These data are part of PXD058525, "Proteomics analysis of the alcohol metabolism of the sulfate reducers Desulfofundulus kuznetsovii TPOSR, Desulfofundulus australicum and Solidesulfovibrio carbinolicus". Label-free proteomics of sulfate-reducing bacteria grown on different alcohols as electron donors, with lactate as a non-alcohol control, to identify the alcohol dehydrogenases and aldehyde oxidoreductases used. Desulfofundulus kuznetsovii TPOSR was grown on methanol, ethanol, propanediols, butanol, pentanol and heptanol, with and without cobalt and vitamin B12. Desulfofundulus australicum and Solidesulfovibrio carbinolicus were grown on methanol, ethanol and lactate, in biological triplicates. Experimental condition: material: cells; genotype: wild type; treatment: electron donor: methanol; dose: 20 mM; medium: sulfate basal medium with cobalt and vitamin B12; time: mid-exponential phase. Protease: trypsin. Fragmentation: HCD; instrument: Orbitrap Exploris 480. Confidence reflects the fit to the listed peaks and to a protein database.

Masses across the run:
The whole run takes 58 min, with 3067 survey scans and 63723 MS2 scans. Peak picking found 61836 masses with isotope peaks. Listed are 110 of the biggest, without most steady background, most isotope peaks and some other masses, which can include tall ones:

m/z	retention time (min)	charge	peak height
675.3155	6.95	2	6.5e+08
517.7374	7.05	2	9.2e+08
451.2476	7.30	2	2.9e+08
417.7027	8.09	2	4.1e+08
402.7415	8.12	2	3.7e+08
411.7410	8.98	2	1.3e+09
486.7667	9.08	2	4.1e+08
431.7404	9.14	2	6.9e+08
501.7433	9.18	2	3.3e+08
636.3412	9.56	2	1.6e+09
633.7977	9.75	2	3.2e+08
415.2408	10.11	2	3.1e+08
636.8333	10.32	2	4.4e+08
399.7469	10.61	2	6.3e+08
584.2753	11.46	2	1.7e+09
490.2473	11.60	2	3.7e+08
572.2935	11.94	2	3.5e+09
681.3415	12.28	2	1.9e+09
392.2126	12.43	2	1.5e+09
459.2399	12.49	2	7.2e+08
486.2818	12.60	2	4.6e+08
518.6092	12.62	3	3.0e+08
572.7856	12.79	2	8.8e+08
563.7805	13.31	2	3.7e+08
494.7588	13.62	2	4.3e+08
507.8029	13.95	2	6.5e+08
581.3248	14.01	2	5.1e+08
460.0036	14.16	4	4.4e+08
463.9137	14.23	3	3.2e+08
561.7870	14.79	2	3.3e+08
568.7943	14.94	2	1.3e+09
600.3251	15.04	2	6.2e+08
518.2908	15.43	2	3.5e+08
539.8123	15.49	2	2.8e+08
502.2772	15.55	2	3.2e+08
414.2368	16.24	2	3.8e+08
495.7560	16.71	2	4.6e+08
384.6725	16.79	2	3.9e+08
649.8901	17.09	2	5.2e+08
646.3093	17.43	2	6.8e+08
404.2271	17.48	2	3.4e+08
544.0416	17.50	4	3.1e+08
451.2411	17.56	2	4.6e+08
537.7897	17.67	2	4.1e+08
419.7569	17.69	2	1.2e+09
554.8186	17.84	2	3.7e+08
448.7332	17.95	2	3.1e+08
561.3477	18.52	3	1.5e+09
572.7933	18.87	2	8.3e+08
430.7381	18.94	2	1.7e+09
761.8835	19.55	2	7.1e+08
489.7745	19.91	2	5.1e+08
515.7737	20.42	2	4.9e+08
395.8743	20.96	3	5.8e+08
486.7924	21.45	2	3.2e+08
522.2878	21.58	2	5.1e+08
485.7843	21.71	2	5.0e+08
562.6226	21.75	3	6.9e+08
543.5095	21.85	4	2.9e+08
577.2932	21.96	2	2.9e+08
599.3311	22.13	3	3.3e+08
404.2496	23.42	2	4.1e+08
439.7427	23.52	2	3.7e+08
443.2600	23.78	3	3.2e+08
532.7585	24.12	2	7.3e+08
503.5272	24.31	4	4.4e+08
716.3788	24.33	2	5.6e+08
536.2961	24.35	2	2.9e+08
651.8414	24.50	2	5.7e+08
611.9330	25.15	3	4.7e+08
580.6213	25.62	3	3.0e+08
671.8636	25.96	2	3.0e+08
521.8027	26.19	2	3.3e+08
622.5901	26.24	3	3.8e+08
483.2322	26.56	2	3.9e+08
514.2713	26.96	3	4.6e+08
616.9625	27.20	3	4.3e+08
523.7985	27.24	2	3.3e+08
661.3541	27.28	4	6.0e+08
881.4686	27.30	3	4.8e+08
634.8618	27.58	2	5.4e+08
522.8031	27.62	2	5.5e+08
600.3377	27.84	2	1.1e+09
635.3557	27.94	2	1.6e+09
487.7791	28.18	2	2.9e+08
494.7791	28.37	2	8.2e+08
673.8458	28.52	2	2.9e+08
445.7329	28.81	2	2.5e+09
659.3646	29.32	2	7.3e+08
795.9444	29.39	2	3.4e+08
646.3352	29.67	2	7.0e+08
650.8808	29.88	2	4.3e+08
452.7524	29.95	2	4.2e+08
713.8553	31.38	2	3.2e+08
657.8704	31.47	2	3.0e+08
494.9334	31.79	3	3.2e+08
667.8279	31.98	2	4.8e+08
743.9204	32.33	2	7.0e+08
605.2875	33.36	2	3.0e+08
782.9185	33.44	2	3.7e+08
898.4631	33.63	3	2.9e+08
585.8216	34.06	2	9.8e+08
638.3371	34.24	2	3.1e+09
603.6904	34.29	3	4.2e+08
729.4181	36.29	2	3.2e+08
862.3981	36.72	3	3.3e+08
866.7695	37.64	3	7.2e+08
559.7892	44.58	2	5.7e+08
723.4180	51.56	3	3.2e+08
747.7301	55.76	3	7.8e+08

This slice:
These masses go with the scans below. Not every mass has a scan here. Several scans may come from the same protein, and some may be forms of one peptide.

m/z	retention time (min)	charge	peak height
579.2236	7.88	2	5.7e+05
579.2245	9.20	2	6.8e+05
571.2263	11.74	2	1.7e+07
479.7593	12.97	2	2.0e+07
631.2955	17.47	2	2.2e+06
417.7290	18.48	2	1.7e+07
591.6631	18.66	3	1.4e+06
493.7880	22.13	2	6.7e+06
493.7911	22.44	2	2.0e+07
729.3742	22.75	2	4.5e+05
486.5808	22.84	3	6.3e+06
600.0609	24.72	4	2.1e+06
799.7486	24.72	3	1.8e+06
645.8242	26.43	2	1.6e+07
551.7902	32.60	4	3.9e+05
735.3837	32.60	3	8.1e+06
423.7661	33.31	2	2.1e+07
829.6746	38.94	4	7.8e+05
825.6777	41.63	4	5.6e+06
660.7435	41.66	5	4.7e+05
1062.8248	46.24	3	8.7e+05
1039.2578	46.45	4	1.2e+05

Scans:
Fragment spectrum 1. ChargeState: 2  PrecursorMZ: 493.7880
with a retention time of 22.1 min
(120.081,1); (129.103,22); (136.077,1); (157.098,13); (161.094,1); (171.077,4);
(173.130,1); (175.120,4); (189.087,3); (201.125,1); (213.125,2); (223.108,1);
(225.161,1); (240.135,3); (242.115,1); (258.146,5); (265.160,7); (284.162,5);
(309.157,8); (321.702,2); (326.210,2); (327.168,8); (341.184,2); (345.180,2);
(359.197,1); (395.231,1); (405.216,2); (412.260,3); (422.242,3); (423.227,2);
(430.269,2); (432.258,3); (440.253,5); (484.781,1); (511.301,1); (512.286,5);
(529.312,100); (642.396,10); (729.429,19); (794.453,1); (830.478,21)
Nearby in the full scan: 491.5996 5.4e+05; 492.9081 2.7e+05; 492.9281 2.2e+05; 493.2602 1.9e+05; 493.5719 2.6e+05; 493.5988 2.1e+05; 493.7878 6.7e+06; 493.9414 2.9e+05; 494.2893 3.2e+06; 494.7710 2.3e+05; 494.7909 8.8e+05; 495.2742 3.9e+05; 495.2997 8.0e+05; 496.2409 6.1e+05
Assignment: GVTSLPGSLR (confidence 0.99)
Protein: Glutamine synthetase (C3Y92_17390, A0A4P6HRP6, Solidesulfovibrio carbinolicus)
Labelled peaks: 529.312 y5+; 129.103 a2+; 830.478 y8+; 729.429 y7+; 157.098 b2+; 642.396 y6+; 327.168 b4-H2O+; 265.160 y5++; 512.286 y5-NH3+; 258.146 b3+; 440.253 b5-H2O+; 171.077 internal TS-H2O; 175.120 y1+; 240.135 b3-H2O+; 432.258 y4+; 189.087 internal TS; 321.702 y6++; 345.180 b4+; 173.130 internal VT-CO; 161.094 internal TS-CO; 484.781 precursor-H2O++; 201.125 internal VT; 242.115 internal PGS; 511.301 y5-H2O+

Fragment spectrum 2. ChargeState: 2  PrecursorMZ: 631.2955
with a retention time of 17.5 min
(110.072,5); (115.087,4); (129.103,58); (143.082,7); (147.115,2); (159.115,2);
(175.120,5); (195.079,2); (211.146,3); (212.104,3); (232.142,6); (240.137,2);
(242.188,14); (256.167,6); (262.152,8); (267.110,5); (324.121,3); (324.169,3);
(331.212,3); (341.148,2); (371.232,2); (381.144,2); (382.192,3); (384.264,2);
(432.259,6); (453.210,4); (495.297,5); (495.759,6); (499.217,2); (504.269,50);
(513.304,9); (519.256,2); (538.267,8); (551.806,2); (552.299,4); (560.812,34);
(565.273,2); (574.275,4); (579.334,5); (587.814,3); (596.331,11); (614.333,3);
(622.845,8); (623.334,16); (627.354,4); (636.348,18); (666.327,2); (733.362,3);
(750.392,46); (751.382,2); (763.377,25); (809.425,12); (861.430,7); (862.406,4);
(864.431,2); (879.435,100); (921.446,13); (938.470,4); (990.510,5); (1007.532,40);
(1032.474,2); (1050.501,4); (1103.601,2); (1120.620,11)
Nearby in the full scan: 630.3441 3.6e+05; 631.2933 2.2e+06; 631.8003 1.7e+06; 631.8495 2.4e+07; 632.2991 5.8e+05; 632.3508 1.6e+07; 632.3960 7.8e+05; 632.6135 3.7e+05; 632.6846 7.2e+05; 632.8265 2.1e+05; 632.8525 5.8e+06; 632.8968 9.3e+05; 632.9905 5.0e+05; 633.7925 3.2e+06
Assignment: NPEGTPFAADSR (confidence 0.90)
Protein: Glutamine synthetase (C3Y92_17390, A0A4P6HRP6, Solidesulfovibrio carbinolicus)
Labelled peaks: 763.377 y7+; 921.446 y9+; 262.152 y2+; 175.120 y1+; 574.275 y11++; 1050.501 y10+; 212.104 b2+; 382.192 y7++; 324.121 b3-NH3+; 519.256 y5+; 341.148 b3+; 195.079 b2-NH3+; 864.431 y8+; 499.217 b5+; 565.273 y11-H2O++; 666.327 y6+; 381.144 b4-NH3+; 1032.474 y10-H2O+
Likely co-fragmented peptide: AALKENGFTVGR (2+), giving 143.082 b2+; 232.142 y2+; 256.167 b3+; 331.212 y3+; 384.264 b4+; 432.259 y4+; 513.304 b5+; 636.348 y6+; 750.392 y7+; 879.435 y8+; 1007.532 y9+; 1120.620 y10+

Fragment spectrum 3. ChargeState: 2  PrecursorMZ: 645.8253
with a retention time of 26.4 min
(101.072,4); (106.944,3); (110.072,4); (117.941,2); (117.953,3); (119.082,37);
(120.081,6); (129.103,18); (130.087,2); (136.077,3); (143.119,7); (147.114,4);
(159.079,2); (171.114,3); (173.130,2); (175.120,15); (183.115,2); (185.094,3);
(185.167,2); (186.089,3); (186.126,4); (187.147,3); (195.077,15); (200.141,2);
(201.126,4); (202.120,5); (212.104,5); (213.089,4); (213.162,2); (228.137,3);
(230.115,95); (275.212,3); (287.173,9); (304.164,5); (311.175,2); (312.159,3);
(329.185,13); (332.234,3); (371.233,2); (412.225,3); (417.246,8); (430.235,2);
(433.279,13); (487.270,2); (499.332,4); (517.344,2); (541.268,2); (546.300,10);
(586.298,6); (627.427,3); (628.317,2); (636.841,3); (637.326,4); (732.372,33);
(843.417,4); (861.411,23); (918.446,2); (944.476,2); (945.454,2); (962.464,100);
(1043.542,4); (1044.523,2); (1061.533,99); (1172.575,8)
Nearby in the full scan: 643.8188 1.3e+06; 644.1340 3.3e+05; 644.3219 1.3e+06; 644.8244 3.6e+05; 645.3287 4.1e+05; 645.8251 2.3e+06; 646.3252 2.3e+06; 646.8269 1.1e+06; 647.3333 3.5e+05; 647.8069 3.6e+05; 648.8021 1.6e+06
Assignment: TQVTEWEIER (confidence 0.99)
Protein: Glutamine synthetase (C3Y92_17390, A0A4P6HRP6, Solidesulfovibrio carbinolicus)
Labelled peaks: 962.464 y7+; 1061.533 y8+; 230.115 b2+; 732.372 y5+; 861.411 y6+; 175.120 y1+; 329.185 b3+; 417.246 y3+; 1172.575 y9-NH3+; 586.298 y9-H2O++; 212.104 b2-H2O+; 202.120 a2+; 304.164 y2+; 101.072 immonium Q; 201.126 internal VT; 213.089 b2-NH3+; 228.137 internal QV; 312.159 b3-NH3+; 412.225 b4-H2O+; 541.268 b5-H2O+; 430.235 b4+; 200.141 internal QV-CO; 311.175 b3-H2O+; 173.130 internal VT-CO; 183.115 internal VT-H2O

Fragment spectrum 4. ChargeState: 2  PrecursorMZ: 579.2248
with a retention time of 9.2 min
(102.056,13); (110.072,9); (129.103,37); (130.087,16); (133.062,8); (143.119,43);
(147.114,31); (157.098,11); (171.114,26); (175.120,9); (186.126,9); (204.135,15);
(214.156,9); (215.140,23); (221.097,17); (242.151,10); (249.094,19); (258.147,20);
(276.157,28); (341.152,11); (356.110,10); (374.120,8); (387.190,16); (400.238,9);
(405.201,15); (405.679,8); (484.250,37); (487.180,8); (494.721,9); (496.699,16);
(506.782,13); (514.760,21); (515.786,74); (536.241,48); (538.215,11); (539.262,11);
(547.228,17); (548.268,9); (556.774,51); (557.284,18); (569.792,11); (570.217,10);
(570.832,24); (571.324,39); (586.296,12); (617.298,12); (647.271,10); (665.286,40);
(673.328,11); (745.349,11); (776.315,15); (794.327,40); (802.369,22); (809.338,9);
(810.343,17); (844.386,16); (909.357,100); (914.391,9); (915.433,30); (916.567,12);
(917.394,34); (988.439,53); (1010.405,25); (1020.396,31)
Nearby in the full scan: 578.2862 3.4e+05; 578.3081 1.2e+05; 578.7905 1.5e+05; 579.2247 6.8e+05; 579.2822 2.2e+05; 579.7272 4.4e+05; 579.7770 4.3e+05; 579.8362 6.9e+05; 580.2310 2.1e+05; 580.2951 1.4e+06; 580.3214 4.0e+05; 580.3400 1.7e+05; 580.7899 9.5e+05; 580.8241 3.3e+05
Assignment: M[Oxidation]TDEEMEEK (confidence 0.99)
Protein: Glutamine synthetase (C3Y92_17390, A0A4P6HRP6, Solidesulfovibrio carbinolicus)
Labelled peaks: 909.357 y7+; 536.241 y4+; 665.286 y5+; 794.327 y6+; 129.103 y1-H2O+; 147.114 y1+; 276.157 y2+; 1010.405 y8+; 258.147 y2-H2O+; 249.094 b2+; 221.097 a2+; 547.228 precursor-CH4SO++; 387.190 y3-H2O+; 130.087 y1-NH3+; 496.699 y8-H2O++; 405.201 y3+; 776.315 y6-H2O+; 102.056 immonium E; 356.110 internal DEE-H2O; 647.271 y5-H2O+; 570.217 precursor-H2O++; 374.120 internal DEE

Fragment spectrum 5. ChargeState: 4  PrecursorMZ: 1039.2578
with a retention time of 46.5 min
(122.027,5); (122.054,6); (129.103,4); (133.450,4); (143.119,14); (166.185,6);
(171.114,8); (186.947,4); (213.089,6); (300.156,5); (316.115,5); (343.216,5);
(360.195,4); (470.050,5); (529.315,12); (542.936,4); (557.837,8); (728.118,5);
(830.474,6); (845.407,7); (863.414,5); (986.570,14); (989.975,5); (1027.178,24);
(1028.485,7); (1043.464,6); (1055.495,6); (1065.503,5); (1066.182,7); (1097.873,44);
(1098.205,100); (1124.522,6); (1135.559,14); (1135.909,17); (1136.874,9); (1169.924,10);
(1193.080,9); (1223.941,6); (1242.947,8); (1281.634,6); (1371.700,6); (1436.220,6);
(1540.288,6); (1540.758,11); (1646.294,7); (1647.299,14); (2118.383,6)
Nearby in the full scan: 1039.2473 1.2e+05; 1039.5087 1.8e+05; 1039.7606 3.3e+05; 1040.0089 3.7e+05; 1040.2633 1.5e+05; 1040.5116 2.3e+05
Assignment: GIEEGYTLPDPIEENIFKMTDEEMEEKGVTSLPGSLR (confidence 0.90)
Protein: Glutamine synthetase (C3Y92_17390, A0A4P6HRP6, Solidesulfovibrio carbinolicus)
Labelled peaks: 1098.205 y29+++ isotope; 1097.873 y29+++; 1027.178 y27+++; 143.119 a2+; 1135.559 y30+++; 986.570 y10+; 529.315 y5+; 171.114 b2+; 557.837 y11++; 1646.294 y29++; 845.407 b8-H2O+; 830.474 y8+; 316.115 internal EEG; 300.156 b3+; 863.414 b8+; 1065.503 y28+++

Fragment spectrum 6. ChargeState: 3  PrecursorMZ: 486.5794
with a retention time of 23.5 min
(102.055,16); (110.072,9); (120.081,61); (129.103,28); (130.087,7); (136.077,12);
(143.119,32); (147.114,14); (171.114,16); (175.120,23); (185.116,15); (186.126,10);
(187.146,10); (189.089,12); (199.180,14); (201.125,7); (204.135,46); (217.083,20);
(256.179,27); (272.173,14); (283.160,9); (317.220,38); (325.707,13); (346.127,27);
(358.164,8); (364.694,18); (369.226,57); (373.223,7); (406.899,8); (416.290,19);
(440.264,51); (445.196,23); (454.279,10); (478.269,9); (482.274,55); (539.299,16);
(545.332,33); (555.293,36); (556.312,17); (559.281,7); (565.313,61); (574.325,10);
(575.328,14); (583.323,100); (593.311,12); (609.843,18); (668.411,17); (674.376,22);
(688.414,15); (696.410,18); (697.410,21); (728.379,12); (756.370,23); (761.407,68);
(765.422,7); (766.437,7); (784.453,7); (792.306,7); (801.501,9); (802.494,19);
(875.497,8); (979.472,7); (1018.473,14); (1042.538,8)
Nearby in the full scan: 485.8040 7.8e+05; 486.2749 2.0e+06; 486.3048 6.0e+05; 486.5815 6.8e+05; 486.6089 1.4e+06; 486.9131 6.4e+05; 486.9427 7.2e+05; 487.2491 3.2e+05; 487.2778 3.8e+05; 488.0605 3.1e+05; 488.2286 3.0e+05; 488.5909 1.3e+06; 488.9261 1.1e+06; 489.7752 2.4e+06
Assignment: ILDHGGYFDAPPR (confidence 0.99)
Protein: Glutamine synthetase (C3Y92_17390, A0A4P6HRP6, Solidesulfovibrio carbinolicus)
Labelled peaks: 565.313 a6+; 120.081 immonium F; 369.226 y3+; 440.264 y4+; 555.293 y5+; 756.370 b7+; 175.120 y1+; 185.116 y3++; 1018.473 b9+; 272.173 y2+; 199.180 a2+; 728.379 a7+; 593.311 b6+; 136.077 immonium Y; 110.072 immonium H; 979.472 y9+
Likely co-fragmented peptide: RVPETLSEEVIGK (3+), giving 147.114 y1+; 204.135 y2+; 256.179 b2+; 317.220 y3+; 416.290 y4+; 482.274 b4+; 545.332 y5+; 583.323 b5+; 674.376 y6+; 696.410 b6+; 761.407 y7+

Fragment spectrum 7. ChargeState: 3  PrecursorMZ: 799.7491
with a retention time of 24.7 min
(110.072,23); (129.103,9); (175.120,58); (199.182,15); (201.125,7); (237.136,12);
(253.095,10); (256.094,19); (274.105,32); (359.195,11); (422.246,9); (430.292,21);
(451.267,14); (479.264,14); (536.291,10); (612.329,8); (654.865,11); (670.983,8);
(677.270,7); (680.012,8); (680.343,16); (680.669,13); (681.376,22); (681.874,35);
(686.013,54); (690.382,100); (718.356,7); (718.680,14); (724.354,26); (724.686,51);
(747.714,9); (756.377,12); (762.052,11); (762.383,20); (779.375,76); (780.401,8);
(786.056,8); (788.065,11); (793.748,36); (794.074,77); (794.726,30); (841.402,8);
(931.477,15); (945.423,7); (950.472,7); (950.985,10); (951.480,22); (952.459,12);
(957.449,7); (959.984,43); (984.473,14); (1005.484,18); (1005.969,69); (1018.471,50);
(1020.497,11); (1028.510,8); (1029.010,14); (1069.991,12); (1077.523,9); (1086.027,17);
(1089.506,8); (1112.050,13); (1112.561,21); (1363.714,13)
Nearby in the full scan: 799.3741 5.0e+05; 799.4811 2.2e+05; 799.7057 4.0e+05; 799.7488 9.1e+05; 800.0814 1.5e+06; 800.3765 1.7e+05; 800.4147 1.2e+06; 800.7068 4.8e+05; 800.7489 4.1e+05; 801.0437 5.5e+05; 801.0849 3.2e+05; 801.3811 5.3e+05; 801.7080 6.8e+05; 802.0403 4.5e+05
Relative to scan 6, this peptide measures about 939.51 Da heavier. The peaks in common include that scan's b7+, b9+ and y1+. Moved by the same mass, divided by the ion's charge: scan 6's y3++ to 654.865 (y11++ here).
Assignment: ILDHGGYFDAPPRDLANDVRR (confidence 0.99)
Protein: Glutamine synthetase (C3Y92_17390, A0A4P6HRP6, Solidesulfovibrio carbinolicus)
Labelled peaks: 690.382 y12++; 794.074 precursor-NH3+++; 175.120 y1+; 686.013 y18+++; 724.686 y19+++ isotope; 1018.471 b9+; 959.984 y17++; 793.748 precursor-H2O+++; 681.874 y12-NH3++; 724.354 y19+++; 110.072 immonium H; 681.376 y12-H2O++; 951.480 y17-NH3++; 430.292 y3+; 1112.561 b20++ isotope; 762.383 y20+++ isotope; 1086.027 y19++; 199.182 a2+; 931.477 y16++; 984.473 b18++; 451.267 a4+; 479.264 b4+; 1029.010 y18++ isotope; 1112.050 b20++; 756.377 b7+; 762.052 y20+++; 654.865 y11++; 253.095 internal DH; 950.985 y17-H2O++; 536.291 b5+; 1077.523 y19-NH3++; 422.246 y7++; 1028.510 y18++; 1089.506 b10+

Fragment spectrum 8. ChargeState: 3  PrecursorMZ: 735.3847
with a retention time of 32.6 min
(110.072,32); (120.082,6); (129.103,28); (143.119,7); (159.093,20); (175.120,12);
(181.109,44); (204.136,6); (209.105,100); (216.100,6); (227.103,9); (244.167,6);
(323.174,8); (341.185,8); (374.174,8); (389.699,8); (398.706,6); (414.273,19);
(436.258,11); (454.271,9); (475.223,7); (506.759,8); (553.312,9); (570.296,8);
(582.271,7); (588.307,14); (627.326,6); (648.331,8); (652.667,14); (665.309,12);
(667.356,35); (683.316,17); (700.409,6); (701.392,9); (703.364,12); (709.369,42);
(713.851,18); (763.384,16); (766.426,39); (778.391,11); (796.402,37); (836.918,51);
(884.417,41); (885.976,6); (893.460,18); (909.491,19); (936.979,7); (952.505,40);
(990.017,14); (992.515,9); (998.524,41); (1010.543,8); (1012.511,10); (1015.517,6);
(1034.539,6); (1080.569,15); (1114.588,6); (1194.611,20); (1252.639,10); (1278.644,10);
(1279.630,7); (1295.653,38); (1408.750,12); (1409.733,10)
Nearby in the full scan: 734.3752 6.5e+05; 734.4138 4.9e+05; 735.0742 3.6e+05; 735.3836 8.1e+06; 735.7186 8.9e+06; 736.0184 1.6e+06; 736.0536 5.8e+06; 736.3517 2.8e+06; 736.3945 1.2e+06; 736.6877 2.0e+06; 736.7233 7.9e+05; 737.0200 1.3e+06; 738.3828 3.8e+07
Assignment: HAPEFTLITNQWVNSYKR (confidence 0.99)
Protein: Glutamine synthetase (C3Y92_17390, A0A4P6HRP6, Solidesulfovibrio carbinolicus)
Labelled peaks: 209.105 b2+; 181.109 a2+; 998.524 y16++; 952.505 y7+; 766.426 y6+; 1295.653 y10+; 796.402 b7+; 667.356 y5+; 110.072 immonium H; 1194.611 y9+; 159.093 immonium W; 909.491 b8+; 683.316 b6+; 1080.569 y8+; 990.017 y16-NH3++; 588.307 internal PEFTL; 175.120 y1+; 1408.750 y11+; 665.309 b6-H2O+; 778.391 b7-H2O+; 1252.639 b11+; 701.392 internal PEFTLI; 227.103 internal PE; 553.312 y4+; 648.331 y10++; 389.699 b7-H2O++; 1010.543 b9+; 374.174 internal PEF; 582.271 b5+; 475.223 internal PEFT; 120.082 immonium F; 398.706 b7++; 216.100 internal TN; 1015.517 b17++

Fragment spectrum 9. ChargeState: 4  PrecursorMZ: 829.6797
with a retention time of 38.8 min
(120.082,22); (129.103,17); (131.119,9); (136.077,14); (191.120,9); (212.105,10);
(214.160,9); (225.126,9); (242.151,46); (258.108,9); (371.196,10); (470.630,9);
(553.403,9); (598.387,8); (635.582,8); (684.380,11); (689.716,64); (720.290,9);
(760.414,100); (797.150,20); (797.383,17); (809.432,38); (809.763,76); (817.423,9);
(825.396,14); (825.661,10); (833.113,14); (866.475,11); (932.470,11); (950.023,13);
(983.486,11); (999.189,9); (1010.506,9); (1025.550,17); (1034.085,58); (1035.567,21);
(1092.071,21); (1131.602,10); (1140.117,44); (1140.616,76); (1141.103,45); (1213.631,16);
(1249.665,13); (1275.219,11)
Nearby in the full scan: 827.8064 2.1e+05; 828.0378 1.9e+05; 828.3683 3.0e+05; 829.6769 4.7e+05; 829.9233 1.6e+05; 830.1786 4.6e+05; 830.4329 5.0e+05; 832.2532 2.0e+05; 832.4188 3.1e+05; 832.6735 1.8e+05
Assignment: IQESDM[Oxidation]VAFPDPATFQLVAWRPSDRPVAR (confidence 0.90)
Protein: Glutamine synthetase (C3Y92_17390, A0A4P6HRP6, Solidesulfovibrio carbinolicus)
Labelled peaks: 760.414 y20+++; 809.763 y21+++ isotope; 1140.616 y20++ isotope; 689.716 y18+++; 1034.085 y18++; 242.151 b2+; 1140.117 y20++; 809.432 y21+++; 120.082 immonium F; 1035.567 y9-H2O+; 1025.550 y18-NH3++; 1213.631 y21++; 833.113 y22+++; 950.023 y16++; 1131.602 y20-NH3++; 371.196 b3+; 225.126 b2-NH3+; 258.108 internal QE; 214.160 a2+; 720.290 b6+; 598.387 y5+

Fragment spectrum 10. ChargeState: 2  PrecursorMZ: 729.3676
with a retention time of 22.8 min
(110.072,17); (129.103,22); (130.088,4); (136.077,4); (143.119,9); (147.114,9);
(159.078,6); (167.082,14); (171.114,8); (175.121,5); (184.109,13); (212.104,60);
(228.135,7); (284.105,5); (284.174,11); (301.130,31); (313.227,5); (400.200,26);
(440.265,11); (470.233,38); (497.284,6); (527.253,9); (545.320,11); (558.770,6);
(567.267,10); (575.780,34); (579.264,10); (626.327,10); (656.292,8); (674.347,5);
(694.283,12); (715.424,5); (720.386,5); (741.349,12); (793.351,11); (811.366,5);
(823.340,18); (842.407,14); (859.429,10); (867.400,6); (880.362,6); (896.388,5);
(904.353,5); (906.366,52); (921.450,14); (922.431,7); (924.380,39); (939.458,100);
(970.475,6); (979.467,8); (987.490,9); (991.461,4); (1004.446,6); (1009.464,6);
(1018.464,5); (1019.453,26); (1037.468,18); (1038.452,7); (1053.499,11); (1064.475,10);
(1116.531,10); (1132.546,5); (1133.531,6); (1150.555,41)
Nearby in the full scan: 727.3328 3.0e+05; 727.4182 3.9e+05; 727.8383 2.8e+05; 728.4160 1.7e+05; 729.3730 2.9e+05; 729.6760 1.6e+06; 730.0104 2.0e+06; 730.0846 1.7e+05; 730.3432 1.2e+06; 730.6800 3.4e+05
Same neutral mass as scan 6, at another charge. The peaks in common include scan 6's b9+, y1+, y4+ and y9+.
Assignment: ILDHGGYFDAPPR (confidence 0.90)
Protein: Glutamine synthetase (C3Y92_17390, A0A4P6HRP6, Solidesulfovibrio carbinolicus)
Labelled peaks: 110.072 immonium H; 440.265 y4+; 1116.531 y10+; 979.467 y9+; 922.431 y8+; 558.770 y10++; 175.121 y1+; 1018.464 b9+; 136.077 immonium Y

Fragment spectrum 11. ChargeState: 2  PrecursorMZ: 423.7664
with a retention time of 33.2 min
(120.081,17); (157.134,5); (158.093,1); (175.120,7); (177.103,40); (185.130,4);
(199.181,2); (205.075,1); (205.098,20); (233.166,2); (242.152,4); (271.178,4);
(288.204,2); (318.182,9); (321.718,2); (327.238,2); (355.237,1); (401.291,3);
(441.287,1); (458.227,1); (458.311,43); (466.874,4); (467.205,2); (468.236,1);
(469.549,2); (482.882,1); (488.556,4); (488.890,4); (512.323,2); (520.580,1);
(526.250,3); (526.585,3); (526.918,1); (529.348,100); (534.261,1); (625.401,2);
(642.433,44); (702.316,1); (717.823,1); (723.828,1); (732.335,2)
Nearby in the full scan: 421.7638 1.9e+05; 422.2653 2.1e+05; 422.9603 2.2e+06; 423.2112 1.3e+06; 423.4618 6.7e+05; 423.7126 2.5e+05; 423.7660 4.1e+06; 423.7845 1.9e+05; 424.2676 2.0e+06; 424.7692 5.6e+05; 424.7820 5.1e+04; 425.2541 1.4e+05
Assignment: GFIAGLLR (confidence 0.99)
Protein: Glutamine synthetase (C3Y92_17390, A0A4P6HRP6, Solidesulfovibrio carbinolicus)
Labelled peaks: 529.348 y5+; 642.433 y6+; 458.311 y4+; 177.103 a2+; 205.098 b2+; 120.081 immonium F; 318.182 b3+; 175.120 y1+; 157.134 internal IA-CO; 271.178 y2-NH3+; 185.130 internal IA; 242.152 internal IAG; 401.291 y3+; 512.323 y5-NH3+; 288.204 y2+; 625.401 y6-NH3+; 321.718 y6++; 441.287 y4-NH3+; 355.237 internal IAGL; 158.093 y1-NH3+

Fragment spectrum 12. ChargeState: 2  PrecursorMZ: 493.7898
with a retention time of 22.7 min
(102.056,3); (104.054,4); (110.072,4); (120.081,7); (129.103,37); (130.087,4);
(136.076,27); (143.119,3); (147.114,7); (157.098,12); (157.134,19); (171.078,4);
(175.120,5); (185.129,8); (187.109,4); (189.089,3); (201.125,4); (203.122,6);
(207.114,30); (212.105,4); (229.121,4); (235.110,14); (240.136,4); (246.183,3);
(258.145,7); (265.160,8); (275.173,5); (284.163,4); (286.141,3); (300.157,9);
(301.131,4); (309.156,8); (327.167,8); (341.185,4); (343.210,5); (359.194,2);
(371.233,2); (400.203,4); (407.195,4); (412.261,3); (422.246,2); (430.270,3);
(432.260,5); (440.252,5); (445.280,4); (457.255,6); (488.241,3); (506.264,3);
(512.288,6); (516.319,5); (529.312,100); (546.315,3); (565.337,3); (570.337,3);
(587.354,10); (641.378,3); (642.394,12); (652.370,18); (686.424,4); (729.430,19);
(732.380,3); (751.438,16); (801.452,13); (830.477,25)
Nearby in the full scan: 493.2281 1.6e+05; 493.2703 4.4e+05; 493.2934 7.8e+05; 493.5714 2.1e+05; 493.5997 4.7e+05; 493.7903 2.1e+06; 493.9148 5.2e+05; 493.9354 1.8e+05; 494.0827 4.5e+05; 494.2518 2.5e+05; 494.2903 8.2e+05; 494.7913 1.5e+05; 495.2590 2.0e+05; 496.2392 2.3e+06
Same precursor as scan 1. Shared peaks include that scan's b3+, y1+, y4+, y5+, y5++, y6+, y7+ and y8+.
Assignment: GVTSLPGSLR (confidence 0.99)
Protein: Glutamine synthetase (C3Y92_17390, A0A4P6HRP6, Solidesulfovibrio carbinolicus)
Labelled peaks: 529.312 y5+; 129.103 a2+; 830.477 y8+; 729.430 y7+; 642.394 y6+; 157.098 b2+; 265.160 y5++; 327.167 b4-H2O+; 258.145 b3+; 512.288 y5-NH3+; 440.252 b5-H2O+; 175.120 y1+; 432.260 y4+; 171.078 internal TS-H2O; 201.125 internal VT; 240.136 b3-H2O+; 189.089 internal TS
Likely co-fragmented peptide: ALDVAAGIAGK (2+), giving 147.114 y1+; 185.129 b2+; 275.173 y3+; 300.157 b3+; 445.280 y5+; 516.319 y6+; 587.354 y7+; 686.424 y8+; 801.452 y9+

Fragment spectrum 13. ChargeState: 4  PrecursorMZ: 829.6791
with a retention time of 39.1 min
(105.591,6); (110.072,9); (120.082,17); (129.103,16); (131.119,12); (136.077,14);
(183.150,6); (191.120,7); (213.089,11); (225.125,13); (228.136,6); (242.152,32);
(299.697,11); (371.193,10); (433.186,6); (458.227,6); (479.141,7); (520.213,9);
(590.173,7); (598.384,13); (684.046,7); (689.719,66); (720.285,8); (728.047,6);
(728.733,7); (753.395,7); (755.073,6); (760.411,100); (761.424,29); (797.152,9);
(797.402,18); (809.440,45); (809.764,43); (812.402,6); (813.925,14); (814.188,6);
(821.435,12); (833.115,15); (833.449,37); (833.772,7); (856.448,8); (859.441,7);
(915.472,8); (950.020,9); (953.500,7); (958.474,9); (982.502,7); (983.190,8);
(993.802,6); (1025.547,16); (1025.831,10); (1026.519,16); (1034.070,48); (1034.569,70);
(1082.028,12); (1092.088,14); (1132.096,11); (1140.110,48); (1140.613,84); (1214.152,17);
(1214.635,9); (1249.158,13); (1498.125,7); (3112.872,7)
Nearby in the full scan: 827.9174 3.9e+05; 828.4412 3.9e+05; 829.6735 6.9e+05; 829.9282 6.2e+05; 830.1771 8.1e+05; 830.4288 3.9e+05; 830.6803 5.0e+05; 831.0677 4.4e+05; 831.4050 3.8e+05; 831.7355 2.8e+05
Same precursor as scan 9 and at about the same time. Shared peaks include scan 9's y5+, y16++, y18++, y18+++, y20++, y20+++, y21+++ and y22+++.
Assignment: IQESDM[Oxidation]VAFPDPATFQLVAWRPSDRPVAR (confidence 0.90)
Protein: Glutamine synthetase (C3Y92_17390, A0A4P6HRP6, Solidesulfovibrio carbinolicus)
Labelled peaks: 760.411 y20+++; 1140.613 y20++ isotope; 1034.569 y18++ isotope; 689.719 y18+++; 1140.110 y20++; 1034.070 y18++; 809.440 y21+++; 833.449 y22+++ isotope; 242.152 b2+; 120.082 immonium F; 1025.547 y18-NH3++; 833.115 y22+++; 598.384 y5+; 1249.158 y22++; 225.125 b2-NH3+; 299.697 y5++; 213.089 internal PD; 371.193 b3+; 950.020 y16++; 720.285 b6+; 953.500 y25+++; 982.502 y26+++; 728.047 y19+++; 458.227 b4+

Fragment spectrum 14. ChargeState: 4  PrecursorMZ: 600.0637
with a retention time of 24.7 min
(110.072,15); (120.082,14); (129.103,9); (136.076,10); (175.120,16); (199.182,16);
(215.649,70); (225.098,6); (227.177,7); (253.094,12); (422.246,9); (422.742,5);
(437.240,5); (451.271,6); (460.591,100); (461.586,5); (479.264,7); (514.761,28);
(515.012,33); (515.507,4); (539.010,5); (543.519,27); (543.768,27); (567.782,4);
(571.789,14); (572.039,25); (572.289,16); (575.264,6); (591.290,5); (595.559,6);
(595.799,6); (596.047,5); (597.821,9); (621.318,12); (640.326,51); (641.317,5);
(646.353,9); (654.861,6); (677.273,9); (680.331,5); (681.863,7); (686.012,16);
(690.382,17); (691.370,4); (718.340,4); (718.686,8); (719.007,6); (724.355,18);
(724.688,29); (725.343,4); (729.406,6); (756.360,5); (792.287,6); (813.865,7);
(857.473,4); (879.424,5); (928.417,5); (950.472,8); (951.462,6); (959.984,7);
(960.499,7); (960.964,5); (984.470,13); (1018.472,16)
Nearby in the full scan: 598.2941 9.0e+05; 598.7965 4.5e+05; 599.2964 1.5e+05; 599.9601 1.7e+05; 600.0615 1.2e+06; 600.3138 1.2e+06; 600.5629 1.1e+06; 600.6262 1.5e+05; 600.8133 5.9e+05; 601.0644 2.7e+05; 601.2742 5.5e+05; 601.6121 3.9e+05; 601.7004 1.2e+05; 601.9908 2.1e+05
Same neutral mass as scan 7, at another charge and at about the same time. Shared peaks include that scan's b18++, y1+, y7++, y11++, y12++, y17++, y18+++ and y19+++.
Assignment: ILDHGGYFDAPPRDLANDVRR (confidence 0.99)
Protein: Glutamine synthetase (C3Y92_17390, A0A4P6HRP6, Solidesulfovibrio carbinolicus)
Labelled peaks: 460.591 y12+++; 215.649 y3++; 640.326 y17+++; 515.012 y18++++ isotope; 724.688 y19+++ isotope; 514.761 y18++++; 543.768 y19++++ isotope; 543.519 y19++++; 572.039 y20++++ isotope; 724.355 y19+++; 690.382 y12++; 199.182 a2+; 175.120 y1+; 686.012 y18+++; 1018.472 b9+; 572.289 y20++++ 2nd isotope; 110.072 immonium H; 571.789 y20++++; 120.082 immonium F; 984.470 b18++; 253.094 internal DH; 621.318 y16+++; 136.076 immonium Y; 422.246 y7++; 646.353 y11-NH3++; 597.821 y10-NH3++; 681.863 y12-NH3++; 959.984 y17++; 227.177 b2+; 479.264 b4+; 951.462 y17-NH3++; 654.861 y11++; 595.559 precursor-H2O++++; 451.271 a4+; 595.799 precursor-NH3++++; 225.098 internal DH-CO; 596.047 precursor-NH3++++ isotope

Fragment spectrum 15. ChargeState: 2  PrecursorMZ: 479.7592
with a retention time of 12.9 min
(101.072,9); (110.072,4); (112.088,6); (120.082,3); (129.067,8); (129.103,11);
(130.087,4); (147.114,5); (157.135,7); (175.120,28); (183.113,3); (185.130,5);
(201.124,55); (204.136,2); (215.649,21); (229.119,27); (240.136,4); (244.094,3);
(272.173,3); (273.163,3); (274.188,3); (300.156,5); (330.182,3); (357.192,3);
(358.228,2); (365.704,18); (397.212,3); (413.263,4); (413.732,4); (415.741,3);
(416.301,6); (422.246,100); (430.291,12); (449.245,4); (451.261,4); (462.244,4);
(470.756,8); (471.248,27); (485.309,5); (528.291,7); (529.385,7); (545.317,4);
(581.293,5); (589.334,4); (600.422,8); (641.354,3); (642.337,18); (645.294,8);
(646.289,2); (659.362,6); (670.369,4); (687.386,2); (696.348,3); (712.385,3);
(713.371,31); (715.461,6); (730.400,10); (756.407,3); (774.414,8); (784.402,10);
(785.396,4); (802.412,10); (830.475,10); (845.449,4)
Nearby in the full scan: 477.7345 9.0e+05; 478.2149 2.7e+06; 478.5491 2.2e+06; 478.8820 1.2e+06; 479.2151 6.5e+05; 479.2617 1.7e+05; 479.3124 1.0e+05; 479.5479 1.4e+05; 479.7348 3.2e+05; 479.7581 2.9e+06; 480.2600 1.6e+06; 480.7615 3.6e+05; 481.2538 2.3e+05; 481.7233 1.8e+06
Relative to scan 7, this peptide measures about 1438.72 Da lighter. Recurring here: scan 7's y1+, y3+ and y7++.
Assignment: DLANDVRR (confidence 0.98)
Protein: Glutamine synthetase (C3Y92_17390, A0A4P6HRP6, Solidesulfovibrio carbinolicus)
Labelled peaks: 422.246 y7++; 201.124 a2+; 713.371 y6-NH3+; 175.120 y1+; 229.119 b2+; 471.248 precursor-NH3++; 642.337 y5-NH3+; 365.704 y6++; 430.291 y3+; 730.400 y6+; 784.402 b7+; 470.756 precursor-H2O++; 157.135 internal LA-CO; 528.291 y4-NH3+; 659.362 y5+; 112.088 immonium R-NH3; 300.156 b3+; 185.130 internal LA; 413.263 y3-NH3+; 413.732 y7-NH3++; 545.317 y4+; 756.407 a7+; 712.385 y6-H2O+; 641.354 y5-H2O+; 273.163 y4++; 357.192 y6-NH3++; 330.182 y5++

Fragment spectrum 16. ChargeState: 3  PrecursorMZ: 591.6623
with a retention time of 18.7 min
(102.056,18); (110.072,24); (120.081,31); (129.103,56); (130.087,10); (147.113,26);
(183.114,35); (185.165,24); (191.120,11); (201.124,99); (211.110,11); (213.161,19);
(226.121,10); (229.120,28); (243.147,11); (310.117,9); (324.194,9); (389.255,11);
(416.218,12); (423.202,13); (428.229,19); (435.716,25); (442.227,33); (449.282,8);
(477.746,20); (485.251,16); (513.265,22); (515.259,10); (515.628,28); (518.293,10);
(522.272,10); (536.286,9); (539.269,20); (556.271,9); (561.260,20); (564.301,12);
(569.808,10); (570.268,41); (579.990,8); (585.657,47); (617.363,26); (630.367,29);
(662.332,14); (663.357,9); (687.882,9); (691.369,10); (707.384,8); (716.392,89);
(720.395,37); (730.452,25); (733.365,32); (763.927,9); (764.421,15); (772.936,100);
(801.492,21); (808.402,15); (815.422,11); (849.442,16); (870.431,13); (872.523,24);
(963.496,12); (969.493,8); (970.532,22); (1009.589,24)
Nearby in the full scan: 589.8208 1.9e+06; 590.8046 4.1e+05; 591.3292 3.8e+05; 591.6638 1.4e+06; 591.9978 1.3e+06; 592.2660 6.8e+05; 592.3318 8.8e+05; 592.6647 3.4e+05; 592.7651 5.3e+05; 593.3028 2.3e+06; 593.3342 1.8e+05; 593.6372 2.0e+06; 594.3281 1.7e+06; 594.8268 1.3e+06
Assignment: EVLGDHLHAALVENKK (confidence 0.99)
Protein: Glutamine synthetase (C3Y92_17390, A0A4P6HRP6, Solidesulfovibrio carbinolicus)
Labelled peaks: 772.936 y14++; 201.124 a2+; 716.392 y13++; 129.103 y1-H2O+; 585.657 precursor-H2O+++; 442.227 b8-H2O++; 630.367 y11++; 229.120 b2+; 515.628 y14+++; 617.363 y5+; 147.113 y1+; 730.452 y6+; 110.072 immonium H; 872.523 y8+; 1009.589 y9+; 185.165 internal VL-CO; 513.265 b10-H2O++; 801.492 y7+; 477.746 b9-H2O++; 213.161 internal VL; 102.056 a1+; 764.421 y14-NH3++; 423.202 internal LGDH; 211.110 b2-H2O+; 389.255 y3+; 243.147 internal NK; 569.808 b11-H2O++; 522.272 b10++; 130.087 y1-NH3+; 518.293 y4+; 687.882 y12++; 763.927 y14-H2O++; 324.194 b3-H2O+; 310.117 internal GDH; 707.384 y13-H2O++

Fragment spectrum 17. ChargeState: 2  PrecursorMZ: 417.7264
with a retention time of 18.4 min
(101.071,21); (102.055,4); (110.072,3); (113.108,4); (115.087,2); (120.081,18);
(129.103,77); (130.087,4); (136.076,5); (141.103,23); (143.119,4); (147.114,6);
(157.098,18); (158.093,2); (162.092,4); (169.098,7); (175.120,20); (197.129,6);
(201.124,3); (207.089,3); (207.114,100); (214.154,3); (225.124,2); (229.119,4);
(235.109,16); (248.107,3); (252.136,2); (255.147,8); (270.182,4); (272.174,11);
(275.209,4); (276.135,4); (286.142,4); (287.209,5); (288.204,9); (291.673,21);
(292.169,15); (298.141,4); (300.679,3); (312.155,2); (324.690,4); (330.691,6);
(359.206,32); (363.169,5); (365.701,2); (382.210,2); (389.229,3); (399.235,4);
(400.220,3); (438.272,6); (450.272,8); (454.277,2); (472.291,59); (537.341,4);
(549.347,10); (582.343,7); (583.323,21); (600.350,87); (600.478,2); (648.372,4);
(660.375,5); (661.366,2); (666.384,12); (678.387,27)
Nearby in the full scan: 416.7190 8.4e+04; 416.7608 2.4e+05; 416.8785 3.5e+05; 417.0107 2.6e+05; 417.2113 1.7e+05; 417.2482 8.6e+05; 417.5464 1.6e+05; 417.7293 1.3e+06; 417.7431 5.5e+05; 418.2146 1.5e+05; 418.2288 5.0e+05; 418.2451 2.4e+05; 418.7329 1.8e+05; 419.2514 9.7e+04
Assignment: SFQISPR (confidence 0.90)
Protein: Glutamine synthetase (C3Y92_17390, A0A4P6HRP6, Solidesulfovibrio carbinolicus)
Labelled peaks: 207.114 a2+; 600.350 y5+; 472.291 y4+; 359.206 y3+; 583.323 y5-NH3+; 291.673 y5-H2O++; 101.071 immonium Q; 175.120 y1+; 120.081 immonium F; 235.109 b2+; 292.169 y5-NH3++; 272.174 y2+; 255.147 y2-NH3+; 582.343 y5-H2O+; 363.169 b3+; 276.135 internal FQ; 201.124 internal IS; 300.679 y5++; 365.701 y6-NH3++; 454.277 y4-H2O+; 158.093 y1-NH3+

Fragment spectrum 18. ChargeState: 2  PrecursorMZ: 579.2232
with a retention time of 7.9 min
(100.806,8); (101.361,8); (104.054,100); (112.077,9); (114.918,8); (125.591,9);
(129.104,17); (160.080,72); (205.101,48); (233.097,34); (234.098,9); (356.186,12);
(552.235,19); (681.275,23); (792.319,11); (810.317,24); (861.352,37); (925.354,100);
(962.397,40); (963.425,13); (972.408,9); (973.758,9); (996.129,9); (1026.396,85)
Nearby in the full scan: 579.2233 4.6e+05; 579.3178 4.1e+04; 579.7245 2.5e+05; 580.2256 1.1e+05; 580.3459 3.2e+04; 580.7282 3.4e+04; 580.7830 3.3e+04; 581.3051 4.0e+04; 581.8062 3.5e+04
Assignment: MTDEEM[Oxidation]EEK (confidence 0.99)
Protein: Glutamine synthetase (C3Y92_17390, A0A4P6HRP6, Solidesulfovibrio carbinolicus)
Labelled peaks: 104.054 immonium M; 925.354 y7+; 1026.396 y8+; 205.101 a2+; 962.397 y8-CH4SO+; 861.352 y7-CH4SO+; 233.097 b2+; 810.317 y6+; 681.275 y5+; 552.235 y4+; 129.104 y1-H2O+; 792.319 y6-H2O+; 234.098 b2+ isotope

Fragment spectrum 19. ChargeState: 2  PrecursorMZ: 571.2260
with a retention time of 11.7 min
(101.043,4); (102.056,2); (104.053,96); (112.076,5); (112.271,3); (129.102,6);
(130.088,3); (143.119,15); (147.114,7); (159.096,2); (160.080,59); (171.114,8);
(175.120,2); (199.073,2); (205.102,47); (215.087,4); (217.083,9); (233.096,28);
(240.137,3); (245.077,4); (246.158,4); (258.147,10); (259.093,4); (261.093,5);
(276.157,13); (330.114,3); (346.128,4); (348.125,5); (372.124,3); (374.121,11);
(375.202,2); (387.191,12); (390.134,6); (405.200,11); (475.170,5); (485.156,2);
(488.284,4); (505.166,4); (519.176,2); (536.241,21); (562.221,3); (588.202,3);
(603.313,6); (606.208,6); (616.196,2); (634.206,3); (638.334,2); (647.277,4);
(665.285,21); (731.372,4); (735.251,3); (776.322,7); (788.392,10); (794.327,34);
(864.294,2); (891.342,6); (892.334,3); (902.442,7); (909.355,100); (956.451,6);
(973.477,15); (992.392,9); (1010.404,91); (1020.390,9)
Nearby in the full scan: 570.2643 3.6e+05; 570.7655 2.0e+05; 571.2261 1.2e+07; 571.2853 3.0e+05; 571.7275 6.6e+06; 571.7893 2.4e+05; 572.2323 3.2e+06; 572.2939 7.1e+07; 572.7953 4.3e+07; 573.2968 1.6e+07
Compared with scan 18, the neutral mass is about 15.99 Da lighter. Shared peaks include that scan's b2+. Shifted by that mass: scan 18's y4+ to 536.241, y5+ to 665.285, y6+ to 794.327, y7+ to 909.355, y8+ to 1010.404.
Assignment: MTDEEMEEK (confidence 0.99)
Protein: Glutamine synthetase (C3Y92_17390, A0A4P6HRP6, Solidesulfovibrio carbinolicus)
Labelled peaks: 909.355 y7+; 104.053 immonium M; 1010.404 y8+; 205.102 a2+; 794.327 y6+; 233.096 b2+; 665.285 y5+; 536.241 y4+; 276.157 y2+; 387.191 y3-H2O+; 405.200 y3+; 374.121 internal DEE; 258.147 y2-H2O+; 992.392 y8-H2O+; 217.083 internal TD; 776.322 y6-H2O+; 147.114 y1+; 390.134 internal EEM; 891.342 y7-H2O+; 606.208 b5+; 129.102 y1-H2O+; 348.125 b3+; 475.170 internal TDEE; 261.093 internal EM; 259.093 internal EE; 245.077 internal DE; 215.087 b2-H2O+; 647.277 y5-H2O+; 505.166 internal DEEM; 346.128 internal TDE; 562.221 precursor-H2O++; 330.114 b3-H2O+; 372.124 internal EEM-H2O; 588.202 b5-H2O+; 130.088 y1-NH3+; 892.334 y7-NH3+; 102.056 immonium E; 199.073 internal TD-H2O; 519.176 internal EEME

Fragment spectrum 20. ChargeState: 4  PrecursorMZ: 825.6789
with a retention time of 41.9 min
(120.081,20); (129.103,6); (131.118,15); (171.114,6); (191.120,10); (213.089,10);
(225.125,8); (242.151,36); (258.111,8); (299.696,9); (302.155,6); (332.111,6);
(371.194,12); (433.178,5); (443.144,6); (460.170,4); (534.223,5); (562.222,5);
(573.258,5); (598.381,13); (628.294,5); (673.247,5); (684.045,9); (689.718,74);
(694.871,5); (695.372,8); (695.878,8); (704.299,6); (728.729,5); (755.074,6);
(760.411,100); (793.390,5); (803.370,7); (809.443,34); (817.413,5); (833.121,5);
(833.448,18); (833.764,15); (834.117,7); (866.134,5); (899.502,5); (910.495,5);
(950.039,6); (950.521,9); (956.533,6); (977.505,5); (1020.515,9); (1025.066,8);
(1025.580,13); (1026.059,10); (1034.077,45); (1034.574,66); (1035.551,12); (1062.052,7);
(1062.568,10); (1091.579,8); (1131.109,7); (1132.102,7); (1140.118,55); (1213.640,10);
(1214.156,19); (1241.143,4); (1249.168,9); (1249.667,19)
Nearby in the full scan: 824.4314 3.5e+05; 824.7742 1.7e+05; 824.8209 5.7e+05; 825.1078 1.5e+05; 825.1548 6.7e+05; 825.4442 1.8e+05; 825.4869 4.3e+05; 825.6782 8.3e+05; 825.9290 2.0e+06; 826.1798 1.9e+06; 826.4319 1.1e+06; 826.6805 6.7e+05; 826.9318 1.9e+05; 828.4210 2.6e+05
Compared with scan 13, the neutral mass is about 16.00 Da lighter. Shared peaks include that scan's y16++, y18++, y18+++, y20++, y20+++, y21+++, y22++ and y22+++. Moved by the same mass: that scan's b6+ to 704.299.
Assignment: IQESDMVAFPDPATFQLVAWRPSDRPVAR (confidence 0.90)
Protein: Glutamine synthetase (C3Y92_17390, A0A4P6HRP6, Solidesulfovibrio carbinolicus)
Labelled peaks: 760.411 y20+++; 689.718 y18+++; 1034.574 y18++ isotope; 1140.118 y20++; 1034.077 y18++; 242.151 b2+; 809.443 y21+++; 120.081 immonium F; 1249.667 y22++ isotope; 598.381 y5+; 1025.580 y18-NH3++; 371.194 b3+; 1213.640 y21++; 213.089 internal PD; 1249.168 y22++; 299.696 y5++; 225.125 b2-NH3+; 258.111 internal QE; 1091.579 y19++; 1025.066 y18-H2O++; 1131.109 y20-H2O++; 803.370 b7+; 332.111 internal ESD; 704.299 b6+; 950.039 y16++; 302.155 internal MVA; 171.114 internal VA; 899.502 y15++; 866.134 y23+++; 833.121 y22+++; 433.178 internal SDMV; 573.258 b5+; 460.170 internal QESD

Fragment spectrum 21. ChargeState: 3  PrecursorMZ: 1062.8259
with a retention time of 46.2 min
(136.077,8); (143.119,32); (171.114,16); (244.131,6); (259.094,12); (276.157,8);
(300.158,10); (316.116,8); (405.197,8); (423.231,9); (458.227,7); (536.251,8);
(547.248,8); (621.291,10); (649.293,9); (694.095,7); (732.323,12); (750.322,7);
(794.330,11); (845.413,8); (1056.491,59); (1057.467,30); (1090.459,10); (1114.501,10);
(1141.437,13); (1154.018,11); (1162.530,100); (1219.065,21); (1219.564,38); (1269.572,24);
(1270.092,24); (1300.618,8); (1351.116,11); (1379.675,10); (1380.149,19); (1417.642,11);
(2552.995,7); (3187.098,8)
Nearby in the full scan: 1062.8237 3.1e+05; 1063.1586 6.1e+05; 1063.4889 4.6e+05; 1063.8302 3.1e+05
Relative to scan 5, the neutral mass is about 967.55 Da lighter. Shared peaks include scan 5's b2+ and b3+. Moved by the same mass, divided by the ion's charge: that scan's y29++ to 1162.530 (y19++ here).
Assignment: GIEEGYTLPDPIEENIFKMTDEEMEEK (confidence 0.90)
Protein: Glutamine synthetase (C3Y92_17390, A0A4P6HRP6, Solidesulfovibrio carbinolicus)
Labelled peaks: 1162.530 y19++; 1056.491 y17++; 1219.564 y20++ isotope; 143.119 a2+; 1057.467 b10-H2O+; 1269.572 y21++; 1219.065 y20++; 171.114 b2+; 1141.437 y9+; 259.094 internal EE; 732.323 b7-H2O+; 1351.116 y22++; 794.330 y6+; 1154.018 y19-NH3++; 300.158 b3+; 621.291 a6+; 649.293 b6+; 845.413 b8-H2O+; 316.116 internal EEG; 405.197 y3+; 276.157 y2+; 136.077 immonium Y; 750.322 b7+

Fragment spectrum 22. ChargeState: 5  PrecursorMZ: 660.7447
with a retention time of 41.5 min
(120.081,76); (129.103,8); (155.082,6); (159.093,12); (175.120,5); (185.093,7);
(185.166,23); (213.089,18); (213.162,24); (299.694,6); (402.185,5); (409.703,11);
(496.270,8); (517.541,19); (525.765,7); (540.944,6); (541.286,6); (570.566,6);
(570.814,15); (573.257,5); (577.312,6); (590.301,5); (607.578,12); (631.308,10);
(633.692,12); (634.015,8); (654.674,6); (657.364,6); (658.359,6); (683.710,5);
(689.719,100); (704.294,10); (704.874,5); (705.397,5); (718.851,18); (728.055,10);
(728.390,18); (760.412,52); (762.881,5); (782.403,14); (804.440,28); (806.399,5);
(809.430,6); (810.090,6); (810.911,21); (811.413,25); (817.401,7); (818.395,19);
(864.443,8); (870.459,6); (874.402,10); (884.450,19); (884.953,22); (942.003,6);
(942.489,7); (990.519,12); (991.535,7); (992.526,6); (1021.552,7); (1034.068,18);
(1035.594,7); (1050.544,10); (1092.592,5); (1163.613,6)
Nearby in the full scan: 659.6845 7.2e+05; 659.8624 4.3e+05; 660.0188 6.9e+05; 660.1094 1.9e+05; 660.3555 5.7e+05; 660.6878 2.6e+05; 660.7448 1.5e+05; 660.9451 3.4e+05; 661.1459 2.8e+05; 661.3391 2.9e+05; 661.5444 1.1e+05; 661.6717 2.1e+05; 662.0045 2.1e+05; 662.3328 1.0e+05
Same neutral mass as scan 20, at another charge and at about the same time. Shared peaks include scan 20's b5+, b6+, y5++, y18++, y18+++, y20+++ and y21+++.
Assignment: IQESDMVAFPDPATFQLVAWRPSDRPVAR (confidence 0.90)
Protein: Glutamine synthetase (C3Y92_17390, A0A4P6HRP6, Solidesulfovibrio carbinolicus)
Labelled peaks: 689.719 y18+++; 120.081 immonium F; 760.412 y20+++; 728.390 y19+++ isotope; 1034.068 y18++; 633.692 y16+++; 159.093 immonium W; 728.055 y19+++; 874.402 b8+; 704.294 b6+; 1035.594 y9-H2O+; 657.364 y17+++; 809.430 y21+++; 658.359 internal PATFQL; 299.694 y5++; 573.257 b5+; 705.397 y12++; 175.120 y1+

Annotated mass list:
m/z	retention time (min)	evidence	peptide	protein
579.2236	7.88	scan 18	MTDEEM[Oxidation]EEK	Glutamine synthetase (A0A4P6HRP6)
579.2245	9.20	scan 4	M[Oxidation]TDEEMEEK	Glutamine synthetase (A0A4P6HRP6)
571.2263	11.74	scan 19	MTDEEMEEK	Glutamine synthetase (A0A4P6HRP6)
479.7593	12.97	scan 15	DLANDVRR	Glutamine synthetase (A0A4P6HRP6)
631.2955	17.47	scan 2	NPEGTPFAADSR	Glutamine synthetase (A0A4P6HRP6)
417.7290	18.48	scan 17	SFQISPR	Glutamine synthetase (A0A4P6HRP6)
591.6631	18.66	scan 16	EVLGDHLHAALVENKK	Glutamine synthetase (A0A4P6HRP6)
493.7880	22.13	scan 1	GVTSLPGSLR	Glutamine synthetase (A0A4P6HRP6)
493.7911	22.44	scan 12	GVTSLPGSLR	Glutamine synthetase (A0A4P6HRP6)
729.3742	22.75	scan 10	ILDHGGYFDAPPR	Glutamine synthetase (A0A4P6HRP6)
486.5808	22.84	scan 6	ILDHGGYFDAPPR	Glutamine synthetase (A0A4P6HRP6)
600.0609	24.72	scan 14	ILDHGGYFDAPPRDLANDVRR	Glutamine synthetase (A0A4P6HRP6)
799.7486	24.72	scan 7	ILDHGGYFDAPPRDLANDVRR	Glutamine synthetase (A0A4P6HRP6)
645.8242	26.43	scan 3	TQVTEWEIER	Glutamine synthetase (A0A4P6HRP6)
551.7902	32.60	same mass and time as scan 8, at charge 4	HAPEFTLITNQWVNSYKR	Glutamine synthetase (A0A4P6HRP6)
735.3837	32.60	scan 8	HAPEFTLITNQWVNSYKR	Glutamine synthetase (A0A4P6HRP6)
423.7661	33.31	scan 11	GFIAGLLR	Glutamine synthetase (A0A4P6HRP6)
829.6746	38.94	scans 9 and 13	IQESDM[Oxidation]VAFPDPATFQLVAWRPSDRPVAR	Glutamine synthetase (A0A4P6HRP6)
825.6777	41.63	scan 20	IQESDMVAFPDPATFQLVAWRPSDRPVAR	Glutamine synthetase (A0A4P6HRP6)
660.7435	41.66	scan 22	IQESDMVAFPDPATFQLVAWRPSDRPVAR	Glutamine synthetase (A0A4P6HRP6)
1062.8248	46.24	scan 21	GIEEGYTLPDPIEENIFKMTDEEMEEK	Glutamine synthetase (A0A4P6HRP6)
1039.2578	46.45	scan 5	GIEEGYTLPDPIEENIFKMTDEEMEEKGVTSLPGSLR	Glutamine synthetase (A0A4P6HRP6)

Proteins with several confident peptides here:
- Scans 1, 2, 3, 4, 5, 6, 7, 8, 9, 10, 11, 12, 13, 14, 15, 16, 17, 18, 19, 20, 21 and 22: 14 peptides of Glutamine synthetase (C3Y92_17390, A0A4P6HRP6, Solidesulfovibrio carbinolicus). These scans cover residues 37-43, 66-94, 101-112, 148-168, 271-296, 358-394, 408-423 and 431-440 of its 445 residues.